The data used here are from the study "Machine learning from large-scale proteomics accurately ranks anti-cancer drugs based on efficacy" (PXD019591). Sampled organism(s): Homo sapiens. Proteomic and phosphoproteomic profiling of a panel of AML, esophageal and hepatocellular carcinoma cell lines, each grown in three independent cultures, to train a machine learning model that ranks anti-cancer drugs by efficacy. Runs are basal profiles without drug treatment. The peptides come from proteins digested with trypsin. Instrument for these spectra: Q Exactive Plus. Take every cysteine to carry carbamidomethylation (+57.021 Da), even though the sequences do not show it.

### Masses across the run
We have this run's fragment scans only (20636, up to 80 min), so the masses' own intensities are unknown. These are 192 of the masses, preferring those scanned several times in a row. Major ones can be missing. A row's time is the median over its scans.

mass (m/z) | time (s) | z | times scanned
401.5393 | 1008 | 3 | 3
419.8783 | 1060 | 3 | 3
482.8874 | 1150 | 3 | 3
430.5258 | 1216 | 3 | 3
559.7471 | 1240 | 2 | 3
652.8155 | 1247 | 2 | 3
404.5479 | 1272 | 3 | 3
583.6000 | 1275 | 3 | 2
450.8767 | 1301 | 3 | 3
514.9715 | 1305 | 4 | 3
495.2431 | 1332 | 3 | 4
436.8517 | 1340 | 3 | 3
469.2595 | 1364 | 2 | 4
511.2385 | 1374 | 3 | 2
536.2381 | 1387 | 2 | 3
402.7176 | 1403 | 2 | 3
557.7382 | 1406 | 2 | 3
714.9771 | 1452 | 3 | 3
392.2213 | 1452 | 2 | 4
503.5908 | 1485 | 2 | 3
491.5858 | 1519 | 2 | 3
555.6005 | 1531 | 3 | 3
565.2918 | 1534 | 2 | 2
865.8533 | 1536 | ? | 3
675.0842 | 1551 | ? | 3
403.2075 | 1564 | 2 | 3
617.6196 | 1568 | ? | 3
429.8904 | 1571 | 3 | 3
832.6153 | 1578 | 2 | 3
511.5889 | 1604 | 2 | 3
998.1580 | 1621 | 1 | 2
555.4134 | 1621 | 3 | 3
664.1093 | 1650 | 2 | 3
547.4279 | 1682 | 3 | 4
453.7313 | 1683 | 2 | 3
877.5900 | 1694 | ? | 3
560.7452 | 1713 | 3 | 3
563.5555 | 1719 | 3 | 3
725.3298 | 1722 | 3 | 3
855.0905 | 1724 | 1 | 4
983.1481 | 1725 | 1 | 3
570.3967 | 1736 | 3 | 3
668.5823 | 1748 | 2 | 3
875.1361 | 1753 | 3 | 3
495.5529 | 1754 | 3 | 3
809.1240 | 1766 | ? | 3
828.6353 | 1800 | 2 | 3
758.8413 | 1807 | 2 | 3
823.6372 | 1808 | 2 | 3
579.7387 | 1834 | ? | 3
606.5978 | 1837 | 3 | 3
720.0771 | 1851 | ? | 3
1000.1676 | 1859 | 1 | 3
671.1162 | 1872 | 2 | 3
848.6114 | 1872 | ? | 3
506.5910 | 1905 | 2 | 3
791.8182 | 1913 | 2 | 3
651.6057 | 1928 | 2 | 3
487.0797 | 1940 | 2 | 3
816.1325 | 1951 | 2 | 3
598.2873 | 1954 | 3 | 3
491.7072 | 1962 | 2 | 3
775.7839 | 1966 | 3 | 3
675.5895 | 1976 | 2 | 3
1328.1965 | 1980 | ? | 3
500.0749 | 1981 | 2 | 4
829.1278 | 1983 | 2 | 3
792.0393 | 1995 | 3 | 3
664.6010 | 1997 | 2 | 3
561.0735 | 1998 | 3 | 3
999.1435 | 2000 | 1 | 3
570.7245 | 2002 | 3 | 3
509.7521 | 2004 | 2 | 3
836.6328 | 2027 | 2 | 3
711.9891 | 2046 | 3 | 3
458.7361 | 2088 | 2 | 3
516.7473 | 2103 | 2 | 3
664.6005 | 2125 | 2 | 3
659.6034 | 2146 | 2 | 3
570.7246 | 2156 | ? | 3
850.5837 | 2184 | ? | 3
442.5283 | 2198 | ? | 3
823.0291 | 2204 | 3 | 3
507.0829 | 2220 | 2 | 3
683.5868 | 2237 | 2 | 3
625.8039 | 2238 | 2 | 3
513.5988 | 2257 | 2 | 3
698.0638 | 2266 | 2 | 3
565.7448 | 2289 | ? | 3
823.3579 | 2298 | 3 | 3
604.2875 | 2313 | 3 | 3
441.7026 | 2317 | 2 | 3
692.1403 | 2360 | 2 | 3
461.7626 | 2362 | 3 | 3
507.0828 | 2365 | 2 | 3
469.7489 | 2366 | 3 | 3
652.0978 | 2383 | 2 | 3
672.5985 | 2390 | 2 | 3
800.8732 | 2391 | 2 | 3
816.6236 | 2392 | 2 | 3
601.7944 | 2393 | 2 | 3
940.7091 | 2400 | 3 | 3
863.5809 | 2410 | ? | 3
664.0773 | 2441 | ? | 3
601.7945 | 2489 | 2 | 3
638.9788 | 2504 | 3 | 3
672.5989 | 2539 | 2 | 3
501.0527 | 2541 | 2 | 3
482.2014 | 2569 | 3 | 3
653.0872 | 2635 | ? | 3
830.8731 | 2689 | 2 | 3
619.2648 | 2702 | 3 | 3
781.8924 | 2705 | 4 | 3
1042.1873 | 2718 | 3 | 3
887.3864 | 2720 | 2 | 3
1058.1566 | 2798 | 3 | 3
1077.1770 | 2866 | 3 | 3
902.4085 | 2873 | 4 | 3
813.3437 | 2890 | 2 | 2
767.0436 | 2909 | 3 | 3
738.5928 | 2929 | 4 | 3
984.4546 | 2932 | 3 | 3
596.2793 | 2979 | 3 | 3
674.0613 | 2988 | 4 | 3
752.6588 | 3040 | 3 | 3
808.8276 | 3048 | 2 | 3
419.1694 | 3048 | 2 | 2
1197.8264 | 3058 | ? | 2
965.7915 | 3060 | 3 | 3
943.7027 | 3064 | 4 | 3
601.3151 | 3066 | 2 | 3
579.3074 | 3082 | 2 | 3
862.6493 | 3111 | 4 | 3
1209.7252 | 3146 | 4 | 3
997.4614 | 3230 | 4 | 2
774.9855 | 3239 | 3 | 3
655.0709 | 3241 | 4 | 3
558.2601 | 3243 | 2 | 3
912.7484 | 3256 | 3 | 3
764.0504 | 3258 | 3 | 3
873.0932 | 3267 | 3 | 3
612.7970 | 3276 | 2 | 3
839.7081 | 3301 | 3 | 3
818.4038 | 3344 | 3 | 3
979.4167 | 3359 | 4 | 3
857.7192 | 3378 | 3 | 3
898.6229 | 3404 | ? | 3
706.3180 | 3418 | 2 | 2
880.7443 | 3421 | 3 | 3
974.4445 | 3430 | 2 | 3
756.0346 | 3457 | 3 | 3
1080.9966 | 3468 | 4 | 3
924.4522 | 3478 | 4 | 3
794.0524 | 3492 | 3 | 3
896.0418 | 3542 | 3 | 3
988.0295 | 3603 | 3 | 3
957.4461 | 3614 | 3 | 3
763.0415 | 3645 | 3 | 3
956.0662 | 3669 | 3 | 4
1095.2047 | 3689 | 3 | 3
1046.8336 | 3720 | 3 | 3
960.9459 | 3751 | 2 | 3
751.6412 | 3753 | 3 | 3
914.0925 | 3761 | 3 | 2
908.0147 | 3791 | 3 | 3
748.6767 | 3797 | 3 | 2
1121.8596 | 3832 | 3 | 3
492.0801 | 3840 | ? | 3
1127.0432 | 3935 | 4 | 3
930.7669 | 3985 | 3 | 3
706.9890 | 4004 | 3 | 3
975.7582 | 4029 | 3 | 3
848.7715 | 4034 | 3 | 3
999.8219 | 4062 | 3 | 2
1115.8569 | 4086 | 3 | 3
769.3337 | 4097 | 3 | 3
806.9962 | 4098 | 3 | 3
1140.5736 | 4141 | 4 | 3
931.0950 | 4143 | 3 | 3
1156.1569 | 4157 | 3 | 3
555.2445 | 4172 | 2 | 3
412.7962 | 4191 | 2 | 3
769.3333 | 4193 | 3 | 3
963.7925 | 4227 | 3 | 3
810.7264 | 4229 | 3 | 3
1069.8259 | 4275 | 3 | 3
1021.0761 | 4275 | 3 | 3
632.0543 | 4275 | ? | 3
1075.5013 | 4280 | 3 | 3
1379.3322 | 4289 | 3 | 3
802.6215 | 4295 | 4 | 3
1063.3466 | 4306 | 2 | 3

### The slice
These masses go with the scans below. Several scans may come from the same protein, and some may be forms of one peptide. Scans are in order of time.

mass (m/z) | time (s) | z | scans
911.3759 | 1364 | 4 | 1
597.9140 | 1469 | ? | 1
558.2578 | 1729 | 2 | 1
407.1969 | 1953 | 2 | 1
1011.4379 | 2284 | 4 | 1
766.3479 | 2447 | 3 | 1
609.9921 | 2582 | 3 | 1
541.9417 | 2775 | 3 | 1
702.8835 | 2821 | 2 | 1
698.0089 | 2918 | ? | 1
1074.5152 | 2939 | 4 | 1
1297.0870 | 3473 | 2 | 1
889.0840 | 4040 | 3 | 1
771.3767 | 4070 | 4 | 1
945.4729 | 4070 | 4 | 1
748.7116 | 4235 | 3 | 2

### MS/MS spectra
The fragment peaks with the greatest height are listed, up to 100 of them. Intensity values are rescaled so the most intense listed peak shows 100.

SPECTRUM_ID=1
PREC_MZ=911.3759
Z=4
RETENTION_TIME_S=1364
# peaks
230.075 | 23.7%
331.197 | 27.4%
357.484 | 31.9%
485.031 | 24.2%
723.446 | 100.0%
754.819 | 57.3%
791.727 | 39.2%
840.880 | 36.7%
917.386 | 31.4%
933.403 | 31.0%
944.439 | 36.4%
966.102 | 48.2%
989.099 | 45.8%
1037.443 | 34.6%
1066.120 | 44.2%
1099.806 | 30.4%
Peptide: DGGTSYS(ph)PQENSHNHSALHSSNSHSSNPSNNPSK (confidence 0.25); else DGGTSY(ph)SPQENSHNHSALHSSNSHSSNPSNNPSK (confidence 0.05); else DGGTSYSPQENSHNHS(ph)ALHSSNSHSSNPSNNPSK (confidence 0.05); else DGGTS(ph)YSPQENSHNHSALHSSNSHSSNPSNNPSK (confidence 0.05)
Too few site-determining ions to place the modification firmly.
Ions assigned for the first candidate: 230.08 (b3), 331.20 (y3), 840.88 (y16^2+), 933.40 (y26^3+), 944.44 (y9)

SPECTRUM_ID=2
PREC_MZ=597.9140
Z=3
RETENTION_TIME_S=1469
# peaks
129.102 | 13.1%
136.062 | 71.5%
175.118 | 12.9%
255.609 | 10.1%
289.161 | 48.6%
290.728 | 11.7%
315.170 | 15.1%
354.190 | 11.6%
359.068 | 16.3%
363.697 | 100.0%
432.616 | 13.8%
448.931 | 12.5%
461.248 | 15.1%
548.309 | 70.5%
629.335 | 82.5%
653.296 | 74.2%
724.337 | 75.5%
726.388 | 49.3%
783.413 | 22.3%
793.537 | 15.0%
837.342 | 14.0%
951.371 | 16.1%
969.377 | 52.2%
Peptide: HS(ph)STGDSADAGPPAAGSAR (confidence 0.35); else HSSTGDS(ph)ADAGPPAAGSAR (confidence 0.25); else HSS(ph)TGDSADAGPPAAGSAR (confidence 0.20); else HSST(ph)GDSADAGPPAAGSAR (confidence 0.10)
Too few site-determining ions to place the modification firmly.
Ions assigned for the first candidate: 175.12 (y1), 315.17 (y7^2+), 363.70 (y8^2+), 461.25 (y5), 629.34 (y7), 726.39 (y8), 783.41 (y9)

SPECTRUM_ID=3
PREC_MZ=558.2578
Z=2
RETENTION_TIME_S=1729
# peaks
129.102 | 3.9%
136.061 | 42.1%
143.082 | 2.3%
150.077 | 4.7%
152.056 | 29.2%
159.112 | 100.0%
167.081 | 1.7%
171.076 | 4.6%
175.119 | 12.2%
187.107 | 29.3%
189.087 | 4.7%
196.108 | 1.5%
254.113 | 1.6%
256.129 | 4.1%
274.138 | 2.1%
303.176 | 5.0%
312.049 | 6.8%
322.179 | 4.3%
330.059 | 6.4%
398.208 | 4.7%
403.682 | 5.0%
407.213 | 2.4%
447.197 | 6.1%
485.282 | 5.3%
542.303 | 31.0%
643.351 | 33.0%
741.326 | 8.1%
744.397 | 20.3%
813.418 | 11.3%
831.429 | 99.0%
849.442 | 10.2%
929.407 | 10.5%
Peptide: SVSTTGS(ph)LQR (confidence 0.99)
Ions assigned: 159.11 (a2), 171.08 (internal ST-H2O), 175.12 (y1), 187.11 (b2), 189.09 (internal ST), 256.13 (b3-H2O), 274.14 (b3), 303.18 (y2), 322.18 (y6-H3PO4^2+), 485.28 (y4-H3PO4), 542.30 (y5-H3PO4), 643.35 (y6-H3PO4), 741.33 (y6), 744.40 (y7-H3PO4), 831.43 (y8-H3PO4), 929.41 (y8)

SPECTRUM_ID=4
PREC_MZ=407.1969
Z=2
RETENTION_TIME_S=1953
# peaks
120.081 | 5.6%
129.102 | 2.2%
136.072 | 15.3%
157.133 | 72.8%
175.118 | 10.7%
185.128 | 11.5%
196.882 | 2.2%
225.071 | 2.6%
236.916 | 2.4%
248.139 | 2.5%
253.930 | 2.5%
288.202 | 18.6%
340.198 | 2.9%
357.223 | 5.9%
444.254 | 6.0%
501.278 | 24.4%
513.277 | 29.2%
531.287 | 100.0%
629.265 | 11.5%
Peptide: ALSSS(ph)LR (confidence 0.80); else ALSS(ph)SLR (confidence 0.10); else ALS(ph)SSLR (confidence 0.05)
Too few site-determining ions to place the modification firmly.
Ions assigned for the first candidate: 157.13 (a2), 175.12 (y1), 185.13 (b2), 288.20 (y2), 357.22 (y3-H3PO4), 444.25 (y4-H3PO4), 531.29 (y5-H3PO4), 629.27 (y5)

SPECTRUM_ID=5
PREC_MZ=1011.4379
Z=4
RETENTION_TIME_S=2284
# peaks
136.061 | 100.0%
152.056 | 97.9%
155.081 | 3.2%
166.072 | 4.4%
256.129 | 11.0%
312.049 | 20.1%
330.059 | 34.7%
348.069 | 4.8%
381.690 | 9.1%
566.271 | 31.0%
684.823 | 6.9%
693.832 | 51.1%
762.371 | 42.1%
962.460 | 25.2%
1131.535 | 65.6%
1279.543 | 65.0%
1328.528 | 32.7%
Peptide: TRGS(ph)ETDGRDQTIALEECNQEGEPGTPANSPSSTSQR (confidence 0.20); else TRGSETDGRDQT(ph)IALEECNQEGEPGTPANSPSSTSQR (confidence 0.15); else T(ph)RGSETDGRDQTIALEECNQEGEPGTPANSPSSTSQR (confidence 0.10); else TRGSET(ph)DGRDQTIALEECNQEGEPGTPANSPSSTSQR (confidence 0.10)
Too few site-determining ions to place the modification firmly.
Ions assigned for the first candidate: 256.13 (internal PGT), 381.69 (y7^2+), 566.27 (y11^2+), 684.82 (y14-H2O^2+), 693.83 (y14^2+), 762.37 (y7), 1131.54 (y11)

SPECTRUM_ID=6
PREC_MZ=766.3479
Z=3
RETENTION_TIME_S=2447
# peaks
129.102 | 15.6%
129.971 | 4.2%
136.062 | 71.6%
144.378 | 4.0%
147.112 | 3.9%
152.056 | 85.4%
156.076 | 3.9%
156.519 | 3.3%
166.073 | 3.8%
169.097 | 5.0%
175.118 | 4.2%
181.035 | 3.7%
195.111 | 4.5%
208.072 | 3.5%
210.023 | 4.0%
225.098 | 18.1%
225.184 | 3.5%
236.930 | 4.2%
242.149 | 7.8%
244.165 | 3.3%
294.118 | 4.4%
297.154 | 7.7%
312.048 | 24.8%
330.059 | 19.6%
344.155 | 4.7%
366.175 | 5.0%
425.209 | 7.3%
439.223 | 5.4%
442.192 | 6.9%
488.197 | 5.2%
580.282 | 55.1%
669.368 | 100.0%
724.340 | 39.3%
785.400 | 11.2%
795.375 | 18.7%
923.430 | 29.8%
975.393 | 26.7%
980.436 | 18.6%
Peptide: SHSS(ph)PASLQLGTGAGAAGSPAQQH (confidence 0.40); else SHS(ph)SPASLQLGTGAGAAGSPAQQH (confidence 0.35); else SHSSPAS(ph)LQLGTGAGAAGSPAQQH (confidence 0.15)
Too few site-determining ions to place the modification firmly.
Ions assigned for the first candidate: 156.08 (y1), 225.10 (b2), 294.12 (b3-H2O), 297.15 (internal PAQ), 488.20 (b9^2+), 580.28 (y5), 724.34 (y7), 795.38 (y8), 923.43 (y10), 975.39 (b9)

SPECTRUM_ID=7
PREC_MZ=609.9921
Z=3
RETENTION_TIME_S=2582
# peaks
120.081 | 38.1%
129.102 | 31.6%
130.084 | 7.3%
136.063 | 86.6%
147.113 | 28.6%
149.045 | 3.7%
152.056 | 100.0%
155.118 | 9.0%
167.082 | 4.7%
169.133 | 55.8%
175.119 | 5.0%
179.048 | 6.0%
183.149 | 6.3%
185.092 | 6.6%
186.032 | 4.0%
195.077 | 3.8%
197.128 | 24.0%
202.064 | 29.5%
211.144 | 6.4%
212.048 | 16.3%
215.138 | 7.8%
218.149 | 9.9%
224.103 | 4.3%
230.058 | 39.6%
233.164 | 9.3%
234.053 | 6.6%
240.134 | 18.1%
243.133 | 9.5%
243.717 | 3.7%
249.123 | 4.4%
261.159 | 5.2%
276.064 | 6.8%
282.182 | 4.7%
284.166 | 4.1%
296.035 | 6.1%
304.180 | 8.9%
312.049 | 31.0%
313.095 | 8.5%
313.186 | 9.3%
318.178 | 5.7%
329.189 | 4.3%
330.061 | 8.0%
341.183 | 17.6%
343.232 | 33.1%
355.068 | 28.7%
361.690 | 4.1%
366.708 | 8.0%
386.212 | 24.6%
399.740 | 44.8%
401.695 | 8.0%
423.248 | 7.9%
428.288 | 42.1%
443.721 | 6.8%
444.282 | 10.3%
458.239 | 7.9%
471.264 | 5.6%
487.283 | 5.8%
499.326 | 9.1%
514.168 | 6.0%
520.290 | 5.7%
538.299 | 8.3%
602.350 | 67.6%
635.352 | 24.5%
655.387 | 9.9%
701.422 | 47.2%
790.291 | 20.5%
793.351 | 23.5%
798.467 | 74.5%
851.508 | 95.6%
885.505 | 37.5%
Peptide: SGPVKS(ph)PPLSPVGTTPVK (confidence 0.95)
Ions assigned: 129.10 (y1-H2O), 130.08 (y1-NH3), 147.11 (y1), 224.10 (b3-H2O), 313.19 (a4), 318.18 (b7-H3PO4^2+), 341.18 (b4), 343.23 (y3), 366.71 (b8-H3PO4^2+), 399.74 (y8^2+), 423.25 (b9-H3PO4^2+), 444.28 (y4), 538.30 (b6-H3PO4), 602.35 (y6), 635.35 (b7-H3PO4), 701.42 (y7), 798.47 (y8), 885.51 (y9)

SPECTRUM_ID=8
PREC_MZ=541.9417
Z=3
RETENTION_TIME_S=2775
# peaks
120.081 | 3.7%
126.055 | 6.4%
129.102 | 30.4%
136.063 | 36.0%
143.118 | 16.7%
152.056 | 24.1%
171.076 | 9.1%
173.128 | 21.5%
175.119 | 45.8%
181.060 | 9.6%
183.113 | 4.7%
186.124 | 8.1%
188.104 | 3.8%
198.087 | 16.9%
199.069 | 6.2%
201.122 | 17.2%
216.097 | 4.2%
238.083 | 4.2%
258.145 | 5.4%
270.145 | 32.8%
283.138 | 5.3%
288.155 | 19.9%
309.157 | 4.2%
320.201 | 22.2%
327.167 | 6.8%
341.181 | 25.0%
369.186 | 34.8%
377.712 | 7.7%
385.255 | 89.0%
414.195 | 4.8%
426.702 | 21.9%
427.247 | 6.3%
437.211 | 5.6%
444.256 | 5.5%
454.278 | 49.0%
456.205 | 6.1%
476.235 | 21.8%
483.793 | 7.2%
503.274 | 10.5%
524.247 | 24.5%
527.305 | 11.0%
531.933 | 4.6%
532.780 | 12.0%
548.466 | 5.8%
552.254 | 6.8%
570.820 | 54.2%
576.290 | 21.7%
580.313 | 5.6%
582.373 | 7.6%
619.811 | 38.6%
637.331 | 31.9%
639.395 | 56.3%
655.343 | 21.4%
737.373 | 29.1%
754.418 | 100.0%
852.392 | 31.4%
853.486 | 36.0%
Peptide: not identified

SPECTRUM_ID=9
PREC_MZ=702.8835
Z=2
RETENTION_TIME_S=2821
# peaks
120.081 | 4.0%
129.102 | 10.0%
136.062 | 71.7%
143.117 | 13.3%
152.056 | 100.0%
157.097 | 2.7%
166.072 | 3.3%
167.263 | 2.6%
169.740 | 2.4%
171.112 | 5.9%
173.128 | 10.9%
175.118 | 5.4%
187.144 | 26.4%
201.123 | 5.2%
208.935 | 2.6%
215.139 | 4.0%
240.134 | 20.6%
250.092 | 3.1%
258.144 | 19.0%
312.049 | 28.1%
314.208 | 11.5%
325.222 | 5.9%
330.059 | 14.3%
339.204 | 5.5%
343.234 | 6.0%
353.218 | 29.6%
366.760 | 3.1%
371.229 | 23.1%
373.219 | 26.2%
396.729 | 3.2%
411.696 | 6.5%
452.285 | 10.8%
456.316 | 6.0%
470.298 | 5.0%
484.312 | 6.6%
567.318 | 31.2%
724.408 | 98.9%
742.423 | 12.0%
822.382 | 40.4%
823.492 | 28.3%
Peptide: GISLIVPGKS(ph)PTR (confidence 0.99)
Ions assigned: 143.12 (a2), 171.11 (b2), 173.13 (internal IS-CO), 175.12 (y1), 201.12 (internal IS), 240.13 (b3-H2O), 258.14 (b3), 314.21 (internal ISL), 343.23 (a4), 353.22 (b4-H2O), 371.23 (b4), 373.22 (y3), 411.70 (y7^2+), 456.32 (a5), 484.31 (b5), 724.41 (y7-H3PO4), 822.38 (y7)

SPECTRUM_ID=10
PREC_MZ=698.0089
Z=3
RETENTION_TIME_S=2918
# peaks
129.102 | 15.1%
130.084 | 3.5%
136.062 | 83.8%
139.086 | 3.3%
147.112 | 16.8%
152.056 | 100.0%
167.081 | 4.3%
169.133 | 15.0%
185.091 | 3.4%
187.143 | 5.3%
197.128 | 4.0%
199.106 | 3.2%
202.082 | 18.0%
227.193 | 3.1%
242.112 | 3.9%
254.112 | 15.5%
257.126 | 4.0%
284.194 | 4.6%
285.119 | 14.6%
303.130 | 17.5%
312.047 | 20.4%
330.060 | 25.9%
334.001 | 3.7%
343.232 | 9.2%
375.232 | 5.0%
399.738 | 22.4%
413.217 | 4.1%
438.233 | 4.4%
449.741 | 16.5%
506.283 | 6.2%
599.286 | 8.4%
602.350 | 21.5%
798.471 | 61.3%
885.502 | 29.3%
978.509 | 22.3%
Relative to scan 7, this peptide measures about 264.05 Da heavier. Shared peaks include scan 7's y1, y3, y6, y8, y8^2+ and y9.
Peptide: S(ph)PSGPVKS(ph)PPLSPVGTTPVK (confidence 0.65); else SPS(ph)GPVKS(ph)PPLSPVGTTPVK (confidence 0.15)
Too few site-determining ions to place the modification firmly.
Ions assigned for the first candidate: 129.10 (y1-H2O), 147.11 (y1), 167.08 (b2-H3PO4), 242.11 (internal PSG), 254.11 (b3-H3PO4), 343.23 (y3), 399.74 (y8^2+), 438.23 (internal PSGPV), 602.35 (y6), 798.47 (y8), 885.50 (y9)

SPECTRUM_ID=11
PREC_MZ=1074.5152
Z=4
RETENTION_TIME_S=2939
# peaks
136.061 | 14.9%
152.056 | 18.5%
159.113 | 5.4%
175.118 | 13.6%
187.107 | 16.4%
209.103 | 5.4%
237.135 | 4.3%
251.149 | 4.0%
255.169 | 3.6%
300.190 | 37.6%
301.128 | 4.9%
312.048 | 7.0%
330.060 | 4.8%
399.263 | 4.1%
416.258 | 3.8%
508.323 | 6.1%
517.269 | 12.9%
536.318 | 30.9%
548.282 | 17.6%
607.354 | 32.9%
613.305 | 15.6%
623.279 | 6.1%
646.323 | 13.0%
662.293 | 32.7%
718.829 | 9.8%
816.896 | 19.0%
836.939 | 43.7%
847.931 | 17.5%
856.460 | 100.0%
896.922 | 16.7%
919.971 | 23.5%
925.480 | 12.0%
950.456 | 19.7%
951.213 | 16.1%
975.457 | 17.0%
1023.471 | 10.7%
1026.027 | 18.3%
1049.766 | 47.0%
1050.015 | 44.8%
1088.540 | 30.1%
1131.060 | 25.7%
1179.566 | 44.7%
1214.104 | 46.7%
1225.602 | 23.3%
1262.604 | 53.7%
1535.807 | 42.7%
Peptide: SVLVHAGSQGQSSALLHPS(ph)PTNQQASPVIHYS(ph)PTNQQLR (confidence 0.55); else SVLVHAGSQGQSSALLHPSPTNQQAS(ph)PVIHYS(ph)PTNQQLR (confidence 0.10); else SVLVHAGS(ph)QGQSSALLHPSPTNQQASPVIHYS(ph)PTNQQLR (confidence 0.10); else SVLVHAGSQGQS(ph)SALLHPSPTNQQASPVIHYS(ph)PTNQQLR (confidence 0.10)
Too few site-determining ions to place the modification firmly.
Ions assigned for the first candidate: 159.11 (a2), 175.12 (y1), 187.11 (b2), 209.10 (internal HA), 237.14 (internal VH), 251.15 (internal LH), 300.19 (b3), 301.13 (internal HY), 399.26 (b4), 416.26 (y3), 508.32 (a5), 536.32 (b5), 607.35 (b6), 613.31 (y10-H3PO4^2+), 662.29 (y10^2+), 718.83 (y11^2+), 816.90 (y13^2+), 836.94 (b17^2+), 856.46 (y7), 919.97 (b19-H3PO4^2+), 925.48 (y8-H3PO4), 1023.47 (y8), 1050.02 (parent-H3PO4^4+), 1088.54 (y9-H3PO4), 1131.06 (y20-H3PO4^2+), 1225.60 (y10-H3PO4), 1535.81 (b16)

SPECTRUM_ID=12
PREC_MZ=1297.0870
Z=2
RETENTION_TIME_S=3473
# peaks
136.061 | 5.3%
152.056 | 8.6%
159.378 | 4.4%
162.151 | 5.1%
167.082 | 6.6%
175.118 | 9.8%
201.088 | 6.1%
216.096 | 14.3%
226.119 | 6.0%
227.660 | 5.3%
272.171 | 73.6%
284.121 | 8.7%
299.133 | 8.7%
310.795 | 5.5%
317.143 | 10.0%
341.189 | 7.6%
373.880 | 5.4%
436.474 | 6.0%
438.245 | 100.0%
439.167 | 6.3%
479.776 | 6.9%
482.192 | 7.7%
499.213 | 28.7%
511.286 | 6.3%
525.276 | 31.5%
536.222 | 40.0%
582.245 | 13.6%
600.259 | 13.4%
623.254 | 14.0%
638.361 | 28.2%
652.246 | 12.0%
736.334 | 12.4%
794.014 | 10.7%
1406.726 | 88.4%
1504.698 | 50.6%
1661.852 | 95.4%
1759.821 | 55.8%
Peptide: EATNTTSEPSAPSQDLLDLSPS(ph)PR (confidence 0.90)
Ions assigned: 175.12 (y1), 201.09 (b2), 216.10 (internal TN), 272.17 (y2), 284.12 (b3-H2O), 299.13 (internal TNT-H2O), 317.14 (internal TNT), 341.19 (y3-H3PO4), 438.25 (y4-H3PO4), 439.17 (y3), 499.21 (b5-H2O), 525.28 (y5-H3PO4), 536.22 (y4), 600.26 (b6-H2O), 623.25 (y5), 638.36 (y6-H3PO4), 736.33 (y6), 1406.73 (y13-H3PO4), 1504.70 (y13), 1661.85 (y16-H3PO4), 1759.82 (y16)

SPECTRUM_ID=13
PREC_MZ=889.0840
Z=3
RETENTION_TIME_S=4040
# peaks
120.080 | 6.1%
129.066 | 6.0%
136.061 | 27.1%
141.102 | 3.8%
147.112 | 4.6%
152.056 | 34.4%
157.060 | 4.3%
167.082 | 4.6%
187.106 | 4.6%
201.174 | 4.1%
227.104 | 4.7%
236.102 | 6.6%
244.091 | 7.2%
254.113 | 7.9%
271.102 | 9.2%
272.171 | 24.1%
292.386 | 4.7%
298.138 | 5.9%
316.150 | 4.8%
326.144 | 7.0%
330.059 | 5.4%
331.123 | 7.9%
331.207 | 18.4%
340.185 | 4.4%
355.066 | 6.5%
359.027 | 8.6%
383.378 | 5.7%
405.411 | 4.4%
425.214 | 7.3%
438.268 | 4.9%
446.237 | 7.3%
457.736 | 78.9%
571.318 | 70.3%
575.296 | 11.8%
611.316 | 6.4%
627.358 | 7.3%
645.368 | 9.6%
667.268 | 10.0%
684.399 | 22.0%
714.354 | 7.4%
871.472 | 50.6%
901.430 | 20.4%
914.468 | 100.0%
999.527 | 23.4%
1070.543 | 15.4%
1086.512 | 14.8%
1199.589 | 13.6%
Peptide: SS(ph)SSPELQTLQDILGDPGDKADVGR (confidence 0.30); else S(ph)SSSPELQTLQDILGDPGDKADVGR (confidence 0.25); else SSSS(ph)PELQTLQDILGDPGDKADVGR (confidence 0.25); else SSS(ph)SPELQTLQDILGDPGDKADVGR (confidence 0.10)
Too few site-determining ions to place the modification firmly.
Ions assigned for the first candidate: 157.06 (b2-H3PO4), 227.10 (internal PE), 244.09 (b3-H3PO4), 331.12 (b4-H3PO4), 331.21 (y3), 340.19 (internal PEL), 446.24 (y4), 457.74 (y9^2+), 627.36 (y6-H2O), 645.37 (y6), 714.35 (y14^2+), 914.47 (y9), 1070.54 (y20^2+), 1086.51 (y11), 1199.59 (y12)

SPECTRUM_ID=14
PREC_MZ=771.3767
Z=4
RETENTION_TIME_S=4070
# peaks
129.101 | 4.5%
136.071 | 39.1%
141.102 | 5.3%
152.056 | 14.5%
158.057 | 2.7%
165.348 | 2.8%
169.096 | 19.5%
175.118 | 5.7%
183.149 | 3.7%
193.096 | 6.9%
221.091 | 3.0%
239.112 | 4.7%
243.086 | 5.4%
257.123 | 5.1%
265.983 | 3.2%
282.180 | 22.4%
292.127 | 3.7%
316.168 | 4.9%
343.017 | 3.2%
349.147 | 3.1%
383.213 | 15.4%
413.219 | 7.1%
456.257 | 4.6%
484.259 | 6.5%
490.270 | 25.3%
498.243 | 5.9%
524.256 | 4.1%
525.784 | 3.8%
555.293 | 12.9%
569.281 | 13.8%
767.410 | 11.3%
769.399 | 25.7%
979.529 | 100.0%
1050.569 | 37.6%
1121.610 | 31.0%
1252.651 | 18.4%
Peptide: SKSLS(ph)PS(ph)LLGYQQPALMAAPLSLADAHR (confidence 0.20); else S(ph)KSLS(ph)PSLLGYQQPALMAAPLSLADAHR (confidence 0.20); else SKS(ph)LS(ph)PSLLGYQQPALMAAPLSLADAHR (confidence 0.15); else SKSLS(ph)PSLLGY(ph)QQPALMAAPLSLADAHR (confidence 0.10)
Too few site-determining ions to place the modification firmly.
Ions assigned for the first candidate: 141.10 (internal PA-CO), 169.10 (internal PA), 175.12 (y1), 193.10 (internal GY-CO), 221.09 (internal GY), 257.12 (internal QQ), 282.18 (internal PAL), 292.13 (b5^2+), 316.17 (internal ALM), 383.21 (y3), 413.22 (internal PALM), 484.26 (internal PALMA), 490.27 (y9^2+), 498.24 (y4), 525.78 (y10^2+), 555.29 (internal PALMAA), 569.28 (y5), 767.41 (y15^2+), 769.40 (y7), 979.53 (y9), 1050.57 (y10), 1121.61 (y11), 1252.65 (y12)

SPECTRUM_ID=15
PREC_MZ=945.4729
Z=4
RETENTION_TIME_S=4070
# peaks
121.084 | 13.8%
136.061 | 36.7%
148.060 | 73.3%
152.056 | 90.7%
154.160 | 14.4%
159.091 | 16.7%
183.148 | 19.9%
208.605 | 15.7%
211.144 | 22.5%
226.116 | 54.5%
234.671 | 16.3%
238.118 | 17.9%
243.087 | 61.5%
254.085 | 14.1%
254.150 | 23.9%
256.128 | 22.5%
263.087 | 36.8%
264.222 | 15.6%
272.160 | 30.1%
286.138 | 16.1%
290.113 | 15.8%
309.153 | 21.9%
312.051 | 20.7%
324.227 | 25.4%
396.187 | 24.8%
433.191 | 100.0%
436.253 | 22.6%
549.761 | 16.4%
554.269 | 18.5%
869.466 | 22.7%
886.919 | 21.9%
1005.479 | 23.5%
Peptide: LSAAPCIRPSSS(ph)PPTVAPASASLPQPILSNQGILGDE (confidence 0.30); else LSAAPCIRPSS(ph)SPPTVAPASASLPQPILSNQGILGDE (confidence 0.05); else LSAAPCIRPS(ph)SSPPTVAPASASLPQPILSNQGILGDE (confidence 0.05); else LSAAPCIRPSSSPPTVAPASASLPQPILS(ph)NQGILGDE (confidence 0.05)
Too few site-determining ions to place the modification firmly.
Ions assigned for the first candidate: 148.06 (y1), 238.12 (internal PAS-H2O), 254.15 (b3-H2O), 256.13 (internal PAS), 263.09 (y2), 272.16 (b3), 286.14 (internal LGD), 324.23 (internal PIL), 433.19 (y4), 436.25 (internal LPQP), 869.47 (b8), 886.92 (b17^2+), 1005.48 (b20-H2O^2+)

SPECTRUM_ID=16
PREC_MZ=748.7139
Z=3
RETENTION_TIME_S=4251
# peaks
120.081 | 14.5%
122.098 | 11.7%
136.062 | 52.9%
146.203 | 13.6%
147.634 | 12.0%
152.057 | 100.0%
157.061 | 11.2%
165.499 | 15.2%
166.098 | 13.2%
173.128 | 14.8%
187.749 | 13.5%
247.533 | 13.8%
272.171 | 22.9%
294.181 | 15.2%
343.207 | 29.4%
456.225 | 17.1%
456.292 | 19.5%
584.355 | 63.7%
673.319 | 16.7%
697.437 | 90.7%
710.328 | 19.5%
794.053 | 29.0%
Peptide: T(ph)PLTQDPASITDNLLQLPAR (confidence 0.60); else TPLTQDPASIT(ph)DNLLQLPAR (confidence 0.15); else TPLTQDPAS(ph)ITDNLLQLPAR (confidence 0.10)
Too few site-determining ions to place the modification firmly.
Ions assigned for the first candidate: 294.18 (b3-H3PO4), 343.21 (y3), 456.29 (y4), 584.36 (y5), 697.44 (y6)

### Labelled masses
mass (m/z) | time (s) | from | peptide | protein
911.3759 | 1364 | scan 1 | DGGTSYS(ph)PQENSHNHSALHSSNSHSSNPSNNPSK (only a guess) | WAC, if the peptide is right
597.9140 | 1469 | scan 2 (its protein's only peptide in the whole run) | HS(ph)STGDSADAGPPAAGSAR (site uncertain) | CRACD (rests on one peptide)
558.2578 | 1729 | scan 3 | SVSTTGS(ph)LQR | CLASP1
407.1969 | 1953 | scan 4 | ALSSS(ph)LR (site uncertain) | IQSEC1 (or a close relative)
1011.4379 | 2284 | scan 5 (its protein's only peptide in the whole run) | TRGS(ph)ETDGRDQTIALEECNQEGEPGTPANSPSSTSQR (only a guess) | IGSF1, if the peptide is right (rests on one peptide)
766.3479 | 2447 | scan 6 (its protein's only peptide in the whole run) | SHSS(ph)PASLQLGTGAGAAGSPAQQH (site uncertain) | WWTR1 (rests on one peptide)
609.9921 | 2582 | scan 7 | SGPVKS(ph)PPLSPVGTTPVK | C2orf49
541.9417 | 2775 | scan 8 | unlabelled | -
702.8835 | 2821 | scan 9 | GISLIVPGKS(ph)PTR | RAP1GAP
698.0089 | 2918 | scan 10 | S(ph)PSGPVKS(ph)PPLSPVGTTPVK (site uncertain) | C2orf49
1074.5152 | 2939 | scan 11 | SVLVHAGSQGQSSALLHPS(ph)PTNQQASPVIHYS(ph)PTNQQLR (site uncertain) | NFATC2
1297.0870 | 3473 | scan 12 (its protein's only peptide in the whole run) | EATNTTSEPSAPSQDLLDLSPS(ph)PR | TOM1L1 (rests on one peptide)
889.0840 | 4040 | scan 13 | SS(ph)SSPELQTLQDILGDPGDKADVGR (site uncertain) | TSC2
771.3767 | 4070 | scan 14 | SKSLS(ph)PS(ph)LLGYQQPALMAAPLSLADAHR (only a guess) | NFATC2, if the peptide is right
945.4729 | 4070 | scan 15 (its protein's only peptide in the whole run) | LSAAPCIRPSSS(ph)PPTVAPASASLPQPILSNQGILGDE (only a guess) | NISCH, if the peptide is right (rests on one peptide)
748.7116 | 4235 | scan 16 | T(ph)PLTQDPASITDNLLQLPAR (site uncertain) | ESS2

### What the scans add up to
- Scans 7 and 10: 2 peptides of Ashwin (C2orf49, Q9BVC5). These scans cover residues 182-201 of its 232 residues.